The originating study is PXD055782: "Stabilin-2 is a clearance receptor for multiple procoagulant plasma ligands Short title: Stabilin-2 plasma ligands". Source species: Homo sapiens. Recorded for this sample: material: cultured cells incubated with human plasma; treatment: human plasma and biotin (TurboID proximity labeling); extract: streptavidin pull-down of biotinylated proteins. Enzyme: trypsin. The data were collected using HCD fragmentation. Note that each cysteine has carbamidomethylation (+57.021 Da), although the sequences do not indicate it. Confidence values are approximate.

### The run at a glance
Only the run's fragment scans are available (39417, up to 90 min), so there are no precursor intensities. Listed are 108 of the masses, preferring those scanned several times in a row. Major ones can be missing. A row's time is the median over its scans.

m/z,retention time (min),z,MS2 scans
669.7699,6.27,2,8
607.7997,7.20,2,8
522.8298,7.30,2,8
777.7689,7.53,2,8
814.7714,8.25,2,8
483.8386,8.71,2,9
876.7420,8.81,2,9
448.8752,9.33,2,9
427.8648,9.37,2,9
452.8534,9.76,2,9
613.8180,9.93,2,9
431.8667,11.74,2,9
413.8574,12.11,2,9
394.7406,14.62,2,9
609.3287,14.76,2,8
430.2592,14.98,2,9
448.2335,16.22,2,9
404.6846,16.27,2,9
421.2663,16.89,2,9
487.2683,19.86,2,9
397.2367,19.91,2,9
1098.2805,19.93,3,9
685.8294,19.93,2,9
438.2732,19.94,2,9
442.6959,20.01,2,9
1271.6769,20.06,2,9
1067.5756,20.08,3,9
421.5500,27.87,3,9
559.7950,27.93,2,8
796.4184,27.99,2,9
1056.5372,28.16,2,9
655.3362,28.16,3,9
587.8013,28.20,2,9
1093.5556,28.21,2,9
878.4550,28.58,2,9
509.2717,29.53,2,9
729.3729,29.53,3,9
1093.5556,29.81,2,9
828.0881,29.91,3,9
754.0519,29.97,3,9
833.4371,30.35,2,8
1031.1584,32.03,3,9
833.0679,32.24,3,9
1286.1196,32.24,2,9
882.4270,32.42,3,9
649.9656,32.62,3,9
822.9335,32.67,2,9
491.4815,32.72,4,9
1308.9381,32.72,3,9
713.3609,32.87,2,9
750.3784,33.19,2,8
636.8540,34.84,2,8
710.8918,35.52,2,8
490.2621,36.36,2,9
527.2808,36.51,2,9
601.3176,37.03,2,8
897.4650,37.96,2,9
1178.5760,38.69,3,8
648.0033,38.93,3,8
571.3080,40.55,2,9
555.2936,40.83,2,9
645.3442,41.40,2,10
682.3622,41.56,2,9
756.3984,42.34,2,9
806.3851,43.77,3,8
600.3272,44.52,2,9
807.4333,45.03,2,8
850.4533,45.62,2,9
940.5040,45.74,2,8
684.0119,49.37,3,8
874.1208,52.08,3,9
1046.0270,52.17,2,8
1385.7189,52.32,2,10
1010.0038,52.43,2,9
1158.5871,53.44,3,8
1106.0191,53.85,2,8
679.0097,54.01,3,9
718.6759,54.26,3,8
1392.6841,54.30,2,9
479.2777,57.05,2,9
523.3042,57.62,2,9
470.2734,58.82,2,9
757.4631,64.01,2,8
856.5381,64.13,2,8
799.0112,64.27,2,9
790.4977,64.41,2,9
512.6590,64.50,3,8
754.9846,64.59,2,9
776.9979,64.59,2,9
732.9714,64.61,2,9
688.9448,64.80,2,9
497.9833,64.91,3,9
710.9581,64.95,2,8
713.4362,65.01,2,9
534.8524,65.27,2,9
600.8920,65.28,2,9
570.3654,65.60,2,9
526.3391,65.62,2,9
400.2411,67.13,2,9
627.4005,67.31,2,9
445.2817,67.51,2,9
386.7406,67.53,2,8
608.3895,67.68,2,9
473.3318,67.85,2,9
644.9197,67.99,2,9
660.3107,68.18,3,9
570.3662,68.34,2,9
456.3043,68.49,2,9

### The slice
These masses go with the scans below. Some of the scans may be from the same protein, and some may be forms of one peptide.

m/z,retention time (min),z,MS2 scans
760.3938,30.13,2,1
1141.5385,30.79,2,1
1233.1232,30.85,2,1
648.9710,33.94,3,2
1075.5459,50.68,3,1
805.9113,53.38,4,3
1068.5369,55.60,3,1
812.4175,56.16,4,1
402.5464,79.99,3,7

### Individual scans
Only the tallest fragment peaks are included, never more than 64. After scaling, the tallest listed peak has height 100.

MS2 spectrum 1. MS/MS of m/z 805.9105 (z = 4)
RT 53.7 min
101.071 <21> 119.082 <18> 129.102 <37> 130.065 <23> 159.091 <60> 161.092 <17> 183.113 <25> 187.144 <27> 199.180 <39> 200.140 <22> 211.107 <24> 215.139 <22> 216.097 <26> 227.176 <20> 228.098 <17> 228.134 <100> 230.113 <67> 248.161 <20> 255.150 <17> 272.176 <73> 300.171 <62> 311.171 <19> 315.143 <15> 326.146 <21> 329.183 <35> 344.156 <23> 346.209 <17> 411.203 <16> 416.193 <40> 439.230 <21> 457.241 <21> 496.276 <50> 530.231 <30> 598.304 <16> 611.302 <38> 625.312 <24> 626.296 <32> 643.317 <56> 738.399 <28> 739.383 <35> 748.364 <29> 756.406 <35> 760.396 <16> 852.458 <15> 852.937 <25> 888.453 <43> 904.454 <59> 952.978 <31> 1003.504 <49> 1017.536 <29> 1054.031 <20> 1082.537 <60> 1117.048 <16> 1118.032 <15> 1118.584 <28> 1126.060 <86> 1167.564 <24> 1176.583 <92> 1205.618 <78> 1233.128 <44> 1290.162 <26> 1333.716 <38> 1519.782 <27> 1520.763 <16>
What it could be:
1) INTQWLLTSGTTEANAWKSTLVGHDTFTK - 99%
Protein: Streptavidin (P22629, Streptomyces avidinii), a common contaminant
Matched peaks: b2+ 228.13; y22++ 1176.58; y21++ 1126.06; y11+ 1205.62; internal WL-CO 272.18; internal TQ 230.11; internal WL 300.17; imm W 159.09; y20++ 1082.54; y8+ 904.45; b5+ 643.32; y4+ 496.28; y18++ 1003.50; y23++ 1233.13; y16++ 888.45; internal TQW 416.19; internal LL-CO 199.18; y12+ 1333.72; y5+ 611.30; y1-H2O+ 129.10; b6-NH3+ 739.38; b3+ 329.18; b6+ 756.41; b5-NH3+ 626.30; y17++ 952.98; y9+ 1017.54; y6+ 748.36; b6-H2O+ 738.40; y10+ 1118.58; internal LT-CO 187.14; y13+ 1519.78; internal NT 216.10; y15++ 852.94; b5-H2O+ 625.31; b2-NH3+ 211.11; y22-H2O++ 1167.56; internal NTQ 344.16; a2+ 200.14; internal LT 215.14; b4-H2O+ 439.23; imm Q 101.07; internal NTQ-H2O 326.15; b4+ 457.24; y19++ 1054.03; y2+ 248.16; internal LL 227.18; b3-H2O+ 311.17; y21-H2O++ 1117.05; y13++ 760.40; b7-NH3+ 852.46; internal QW 315.14

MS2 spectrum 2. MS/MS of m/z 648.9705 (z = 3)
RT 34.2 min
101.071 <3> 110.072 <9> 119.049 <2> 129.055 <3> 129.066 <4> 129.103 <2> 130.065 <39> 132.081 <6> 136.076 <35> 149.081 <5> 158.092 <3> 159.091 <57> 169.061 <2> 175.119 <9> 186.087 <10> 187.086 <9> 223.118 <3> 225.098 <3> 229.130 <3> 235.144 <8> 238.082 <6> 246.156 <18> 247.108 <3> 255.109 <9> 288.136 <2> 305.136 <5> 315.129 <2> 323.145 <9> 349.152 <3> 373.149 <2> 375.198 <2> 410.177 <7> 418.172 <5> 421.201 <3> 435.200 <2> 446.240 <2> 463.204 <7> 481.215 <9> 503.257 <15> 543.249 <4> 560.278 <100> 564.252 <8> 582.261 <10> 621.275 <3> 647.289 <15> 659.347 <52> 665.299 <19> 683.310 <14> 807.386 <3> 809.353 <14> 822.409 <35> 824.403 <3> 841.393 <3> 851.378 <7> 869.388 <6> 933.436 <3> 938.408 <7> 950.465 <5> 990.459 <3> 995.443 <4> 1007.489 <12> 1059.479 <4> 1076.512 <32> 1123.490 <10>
What it could be: unknown

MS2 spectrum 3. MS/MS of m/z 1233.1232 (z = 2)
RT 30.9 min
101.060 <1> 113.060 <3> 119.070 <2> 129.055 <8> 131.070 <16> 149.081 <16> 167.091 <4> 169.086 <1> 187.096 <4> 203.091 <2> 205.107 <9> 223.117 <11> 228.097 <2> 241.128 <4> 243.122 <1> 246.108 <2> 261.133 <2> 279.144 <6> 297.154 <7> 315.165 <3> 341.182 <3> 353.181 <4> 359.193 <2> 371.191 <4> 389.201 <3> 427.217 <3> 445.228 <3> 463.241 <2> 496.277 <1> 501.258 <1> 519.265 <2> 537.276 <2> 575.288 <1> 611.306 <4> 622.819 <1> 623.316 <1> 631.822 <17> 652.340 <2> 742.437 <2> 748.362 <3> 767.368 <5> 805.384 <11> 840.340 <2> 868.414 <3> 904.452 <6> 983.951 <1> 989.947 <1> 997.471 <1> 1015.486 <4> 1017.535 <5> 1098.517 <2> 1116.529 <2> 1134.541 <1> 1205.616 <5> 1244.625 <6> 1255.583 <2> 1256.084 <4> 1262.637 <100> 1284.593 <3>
Compared with scan 1, the neutral mass is about 755.38 Da lighter. Shared peaks include that scan's y4+, y5+, y6+, y8+, y9+ and y11+.
What it could be:
1) LTSGTTEANAWKSTLVGHDTFTK - 90%
Protein: Streptavidin (P22629, Streptomyces avidinii), a common contaminant
Matched peaks: y7+ 805.38; y8+ 904.45; y11+ 1205.62; y9+ 1017.54; y5+ 611.31; y6+ 748.36; b4-H2O+ 341.18; b4+ 359.19; y4+ 496.28

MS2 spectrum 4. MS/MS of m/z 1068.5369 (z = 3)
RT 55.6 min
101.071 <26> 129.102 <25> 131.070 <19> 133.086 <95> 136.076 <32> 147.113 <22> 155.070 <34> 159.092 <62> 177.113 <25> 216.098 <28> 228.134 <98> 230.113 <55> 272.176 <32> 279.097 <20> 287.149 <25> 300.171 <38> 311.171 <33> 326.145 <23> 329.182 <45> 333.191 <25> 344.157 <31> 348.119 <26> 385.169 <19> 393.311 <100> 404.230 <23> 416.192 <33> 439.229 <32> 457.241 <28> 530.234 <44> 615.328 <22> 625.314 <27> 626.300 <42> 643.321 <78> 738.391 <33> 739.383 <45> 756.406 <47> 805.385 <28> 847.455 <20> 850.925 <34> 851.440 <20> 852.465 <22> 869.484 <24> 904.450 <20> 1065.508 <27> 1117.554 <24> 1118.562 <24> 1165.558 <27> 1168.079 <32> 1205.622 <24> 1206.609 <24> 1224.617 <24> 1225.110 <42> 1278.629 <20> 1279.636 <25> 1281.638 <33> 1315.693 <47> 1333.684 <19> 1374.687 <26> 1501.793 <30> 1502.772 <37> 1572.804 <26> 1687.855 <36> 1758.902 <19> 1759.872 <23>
What it could be:
1) INTQWLLTSGTTEAN[Ammonia-loss]AWKSTLVGHDTFTK - 50%
Protein: Streptavidin (P22629, Streptomyces avidinii), a common contaminant, if the peptide is right
Matched peaks: b2+ 228.13; b5+ 643.32; imm W 159.09; internal TQ 230.11; b6+ 756.41; y12-H2O+ 1315.69; b6-NH3+ 739.38; b3+ 329.18; internal NTQW 530.23; b5-NH3+ 626.30; y23++ isotope 1225.11; internal WL 300.17; y13-NH3+ 1502.77; y15+ 1687.86; internal TQW 416.19; b3-H2O+ 311.17; b6-H2O+ 738.39; b4-H2O+ 439.23; y22++ 1168.08; internal WL-CO 272.18; internal NTQ 344.16; y13-H2O+ 1501.79; b4+ 457.24; y7+ 805.39; internal NT 216.10; y20-NH3++ 1065.51; b5-H2O+ 625.31; imm Q 101.07; y14-H2O+ 1572.80; y1-H2O+ 129.10; b7+ 869.48; y10+ 1118.56; y23++ 1224.62; y21++ 1117.55; y11+ 1205.62; internal NTQ-H2O 326.15; y1+ 147.11; a5+ 615.33; b7-NH3+ 852.47; y8+ 904.45; y16+ 1758.90

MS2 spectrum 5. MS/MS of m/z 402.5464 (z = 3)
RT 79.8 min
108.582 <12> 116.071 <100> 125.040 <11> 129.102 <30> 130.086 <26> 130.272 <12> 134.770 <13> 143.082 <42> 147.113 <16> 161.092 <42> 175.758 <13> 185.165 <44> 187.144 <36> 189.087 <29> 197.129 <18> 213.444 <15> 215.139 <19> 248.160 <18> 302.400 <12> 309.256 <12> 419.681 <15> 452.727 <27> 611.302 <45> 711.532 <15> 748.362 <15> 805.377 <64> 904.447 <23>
Relative to scan 3, the neutral mass is about 1259.61 Da lighter. The peaks in common include that scan's y5+, y6+, y7+ and y8+.
What it could be:
1) STLVGHDTFTK - 90%
Protein: Streptavidin (P22629, Streptomyces avidinii), a common contaminant
Matched peaks: y2-NH3++ 116.07; y7+ 805.38; y5+ 611.30; a2+ 161.09; internal TL-CO 187.14; y1-H2O+ 129.10; b2+ 189.09; y8++ 452.73; y1-NH3+ 130.09; y8+ 904.45; internal TL 215.14; internal TL-H2O 197.13; y2+ 248.16; y1+ 147.11; y6+ 748.36

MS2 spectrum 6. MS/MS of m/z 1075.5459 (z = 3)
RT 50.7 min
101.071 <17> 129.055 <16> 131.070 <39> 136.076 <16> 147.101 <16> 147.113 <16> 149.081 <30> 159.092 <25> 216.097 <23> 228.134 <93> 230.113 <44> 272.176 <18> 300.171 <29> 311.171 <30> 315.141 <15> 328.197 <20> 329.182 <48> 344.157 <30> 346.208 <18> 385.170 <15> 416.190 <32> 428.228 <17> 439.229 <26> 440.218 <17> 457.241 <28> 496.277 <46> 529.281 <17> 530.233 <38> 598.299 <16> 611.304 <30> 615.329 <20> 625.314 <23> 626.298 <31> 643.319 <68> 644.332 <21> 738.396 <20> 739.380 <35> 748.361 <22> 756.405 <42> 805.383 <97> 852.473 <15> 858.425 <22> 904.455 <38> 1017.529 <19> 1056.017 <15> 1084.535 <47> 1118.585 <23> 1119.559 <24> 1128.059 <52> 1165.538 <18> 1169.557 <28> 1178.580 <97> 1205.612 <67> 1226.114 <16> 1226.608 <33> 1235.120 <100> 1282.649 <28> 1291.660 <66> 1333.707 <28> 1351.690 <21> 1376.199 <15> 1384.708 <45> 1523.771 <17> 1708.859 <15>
Relative to scan 1, the neutral mass is about 4.00 Da heavier. The peaks in common include scan 1's y4+, y5+, y6+, y8+, y9+, y10+, y11+ and y12+. Shifted by that mass, divided by the ion's charge: that scan's y13+ to 1523.77, y19++ to 1056.02, y20++ to 1084.54, y21++ to 1128.06, y22++ to 1178.58.
What it could be:
1) INTQWLLTSGTTEANAW[Trp->Kynurenin]KSTLVGHDTFTK - 90%
Protein: Streptavidin (P22629, Streptomyces avidinii), a common contaminant
Matched peaks: y23++ 1235.12; y22++ 1178.58; y7+ 805.38; b2+ 228.13; b5+ 643.32; y11+ 1205.61; y24++ 1291.66; y21++ 1128.06; b3+ 329.18; y20++ 1084.54; y4+ 496.28; y25++ 1384.71; internal TQ 230.11; b6+ 756.41; y8+ 904.46; internal NTQW 530.23; b6-NH3+ 739.38; y23-NH3++ 1226.61; internal TQW 416.19; b5-NH3+ 626.30; y5+ 611.30; internal NTQ 344.16; b3-H2O+ 311.17; internal WL 300.17; y12+ 1333.71; y24-H2O++ 1282.65; b4+ 457.24; y22-H2O++ 1169.56; b4-H2O+ 439.23; imm W 159.09; internal NT 216.10; b5-H2O+ 625.31; y10+ 1118.59; y6+ 748.36; b6-H2O+ 738.40; a5+ 615.33; y9+ 1017.53; internal WL-CO 272.18; imm Q 101.07; internal QWL 428.23; b4-NH3+ 440.22; y13+ 1523.77; y23-H2O++ 1226.11; y1+ 147.11; b7-NH3+ 852.47; y19++ 1056.02; y25-NH3++ 1376.20; y15+ 1708.86

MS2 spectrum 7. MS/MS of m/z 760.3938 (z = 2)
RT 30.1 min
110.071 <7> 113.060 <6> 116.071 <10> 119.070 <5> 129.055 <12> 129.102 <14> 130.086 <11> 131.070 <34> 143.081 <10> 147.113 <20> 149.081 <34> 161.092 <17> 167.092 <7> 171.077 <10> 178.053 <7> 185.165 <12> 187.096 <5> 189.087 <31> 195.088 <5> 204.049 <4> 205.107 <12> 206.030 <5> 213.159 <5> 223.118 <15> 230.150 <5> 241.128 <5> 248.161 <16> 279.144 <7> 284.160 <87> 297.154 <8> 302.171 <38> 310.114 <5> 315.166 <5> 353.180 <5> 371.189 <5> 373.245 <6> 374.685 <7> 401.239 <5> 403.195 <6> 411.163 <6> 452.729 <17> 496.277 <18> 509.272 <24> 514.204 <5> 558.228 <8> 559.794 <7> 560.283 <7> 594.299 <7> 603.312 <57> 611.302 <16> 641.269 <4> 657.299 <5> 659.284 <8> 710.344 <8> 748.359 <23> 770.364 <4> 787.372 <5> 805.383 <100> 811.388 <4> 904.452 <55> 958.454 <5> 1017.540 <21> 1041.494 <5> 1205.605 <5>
Compared with scan 5, this peptide measures about 314.16 Da heavier. The peaks in common include scan 5's y1+, y2+, y5+, y6+, y7+, y8+ and y8++.
What it could be:
1) WKSTLVGHDTFTK - 99%
Protein: Streptavidin (P22629, Streptomyces avidinii), a common contaminant
Matched peaks: y7+ 805.38; internal STL-H2O 284.16; y11++ 603.31; y8+ 904.45; internal STL 302.17; internal ST 189.09; y9++ 509.27; y6+ 748.36; y9+ 1017.54; y1+ 147.11; y4+ 496.28; internal ST-CO 161.09; y8++ 452.73; y2+ 248.16; y5+ 611.30; y1-H2O+ 129.10; internal LV-CO 185.17; y1-NH3+ 130.09; internal ST-H2O 171.08; internal GH-CO 167.09; y6++ 374.69; y10++ 559.79; imm H 110.07; y7++ 403.20; internal GHDT 411.16; internal LV 213.16; internal GHD 310.11; y11+ 1205.61; y7-H2O+ 787.37; y2-H2O+ 230.15; internal STLV 401.24; internal GH 195.09

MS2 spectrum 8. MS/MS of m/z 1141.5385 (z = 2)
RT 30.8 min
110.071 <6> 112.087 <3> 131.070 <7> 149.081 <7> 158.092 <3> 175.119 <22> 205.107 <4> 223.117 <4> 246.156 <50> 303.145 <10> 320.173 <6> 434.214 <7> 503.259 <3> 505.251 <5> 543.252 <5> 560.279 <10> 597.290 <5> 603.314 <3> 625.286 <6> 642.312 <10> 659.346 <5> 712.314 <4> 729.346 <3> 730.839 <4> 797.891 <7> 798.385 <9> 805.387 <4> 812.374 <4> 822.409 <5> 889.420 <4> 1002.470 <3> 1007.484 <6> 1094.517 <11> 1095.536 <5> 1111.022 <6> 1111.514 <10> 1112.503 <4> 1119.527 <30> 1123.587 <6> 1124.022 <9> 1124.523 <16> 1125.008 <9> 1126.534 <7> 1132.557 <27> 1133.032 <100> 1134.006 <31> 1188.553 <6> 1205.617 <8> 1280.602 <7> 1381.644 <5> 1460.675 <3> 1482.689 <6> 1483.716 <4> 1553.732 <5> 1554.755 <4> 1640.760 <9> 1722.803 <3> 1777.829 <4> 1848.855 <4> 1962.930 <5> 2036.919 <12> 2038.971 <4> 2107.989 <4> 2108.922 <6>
What it could be:
1) YRNAHSATTWSGQYVGGAEAR - 99%
Protein: Streptavidin (P22629, Streptomyces avidinii), a common contaminant
Matched peaks: p-NH3++ 1133.03; y2+ 246.16; y1+ 175.12; b19+ 2036.92; y11+ 1094.52; y6+ 560.28; b5+ 642.31; b2-NH3+ 303.15; y16+ 1640.76; y12+ 1280.60; b3+ 434.21; b2+ 320.17; y10+ 1007.48; imm H 110.07; y14+ 1482.69; b5-NH3+ 625.29; b10+ 1188.55; y7+ 659.35; y13+ 1381.64; y15+ 1553.73; y8+ 822.41; b4+ 505.25; y19+ 1962.93; y6-NH3+ 543.25; b13++ 730.84; b6-NH3+ 712.31; y17++ 889.42; y17+ 1777.83; b14++ 812.37; y18+ 1848.86; b20+ 2107.99; y8-NH3+ 805.39; y1-NH3+ 158.09; b15+ 1722.80; b13+ 1460.68; b6+ 729.35; imm R-NH3 112.09; y5+ 503.26; b9+ 1002.47

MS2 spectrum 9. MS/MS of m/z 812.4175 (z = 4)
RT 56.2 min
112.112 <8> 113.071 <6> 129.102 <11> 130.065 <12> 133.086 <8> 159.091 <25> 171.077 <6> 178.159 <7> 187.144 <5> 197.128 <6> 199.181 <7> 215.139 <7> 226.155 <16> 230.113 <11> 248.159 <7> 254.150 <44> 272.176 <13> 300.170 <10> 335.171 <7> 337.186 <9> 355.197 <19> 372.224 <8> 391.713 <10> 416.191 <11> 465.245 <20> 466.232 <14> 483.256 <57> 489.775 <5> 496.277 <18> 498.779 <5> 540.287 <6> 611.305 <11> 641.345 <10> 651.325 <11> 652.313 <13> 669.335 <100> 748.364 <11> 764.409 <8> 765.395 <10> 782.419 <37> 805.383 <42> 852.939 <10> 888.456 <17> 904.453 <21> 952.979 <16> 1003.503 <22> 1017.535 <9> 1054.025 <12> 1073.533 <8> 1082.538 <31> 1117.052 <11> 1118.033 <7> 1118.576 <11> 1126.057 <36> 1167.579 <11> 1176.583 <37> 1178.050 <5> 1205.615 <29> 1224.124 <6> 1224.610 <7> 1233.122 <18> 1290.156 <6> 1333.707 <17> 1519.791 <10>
Compared with scan 1, this peptide measures about 26.03 Da heavier. Shared peaks include that scan's y16++, y17++, y18++, y19++, y20++, y21++, y22++ and y23++. Shifted by that mass: scan 1's b4+ to 483.26, b5+ to 669.34, b6+ to 782.42.
What it could be:
1) [Delta:H(2)C(2)]-INTQWLLTSGTTEANAWKSTLVGHDTFTK - 85%
Protein: Streptavidin (P22629, Streptomyces avidinii), a common contaminant
Matched peaks: b5+ 669.34; b4+ 483.26; b2+ 254.15; y7+ 805.38; b6+ 782.42; y22++ 1176.58; y21++ 1126.06; y20++ 1082.54; y11+ 1205.62; imm W 159.09; y18++ 1003.50; y8+ 904.45; b4-H2O+ 465.25; b3+ 355.20; y23++ 1233.12; y4+ 496.28; y16++ 888.46; y12+ 1333.71; a2+ 226.16; y17++ 952.98; b4-NH3+ 466.23; internal WL-CO 272.18; b5-NH3+ 652.31; y19++ 1054.03; y5+ 611.31; y10+ 1118.58; internal TQ 230.11; y22-H2O++ 1167.58; y1-H2O+ 129.10; y6+ 748.36; y21-H2O++ 1117.05; b5-H2O+ 651.33; internal TQW 416.19; b6-NH3+ 765.40; y13+ 1519.79; y15++ 852.94; a5+ 641.35; internal WL 300.17; b3-H2O+ 337.19; y9+ 1017.54; a1+ 112.11; b6-H2O+ 764.41; y20-H2O++ 1073.53; y2+ 248.16; internal LT 215.14; y23-H2O++ 1224.12; internal LT-H2O 197.13; internal LT-CO 187.14

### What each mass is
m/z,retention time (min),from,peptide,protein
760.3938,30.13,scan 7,WKSTLVGHDTFTK,"Streptavidin (P22629) of Streptomyces avidinii, a contaminant"
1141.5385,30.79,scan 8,YRNAHSATTWSGQYVGGAEAR,"Streptavidin (P22629) of Streptomyces avidinii, a contaminant"
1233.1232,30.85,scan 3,LTSGTTEANAWKSTLVGHDTFTK,"Streptavidin (P22629) of Streptomyces avidinii, a contaminant"
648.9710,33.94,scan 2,unknown,-
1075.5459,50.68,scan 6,INTQWLLTSGTTEANAW[Trp->Kynurenin]KSTLVGHDTFTK,"Streptavidin (P22629) of Streptomyces avidinii, a contaminant"
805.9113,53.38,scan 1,INTQWLLTSGTTEANAWKSTLVGHDTFTK,"Streptavidin (P22629) of Streptomyces avidinii, a contaminant"
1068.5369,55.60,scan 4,INTQWLLTSGTTEAN[Ammonia-loss]AWKSTLVGHDTFTK (only a guess),"Streptavidin (P22629) of Streptomyces avidinii, a contaminant, if the peptide is right"
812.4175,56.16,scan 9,[Delta:H(2)C(2)]-INTQWLLTSGTTEANAWKSTLVGHDTFTK,"Streptavidin (P22629) of Streptomyces avidinii, a contaminant"
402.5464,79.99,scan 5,STLVGHDTFTK,"Streptavidin (P22629) of Streptomyces avidinii, a contaminant"

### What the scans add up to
- Scans 1, 3, 5, 6, 7, 8 and 9: 5 peptides of Streptavidin (P22629, Streptomyces avidinii), a common contaminant. These scans cover residues 107-156 of its 183 residues. Scan 4 may belong here too.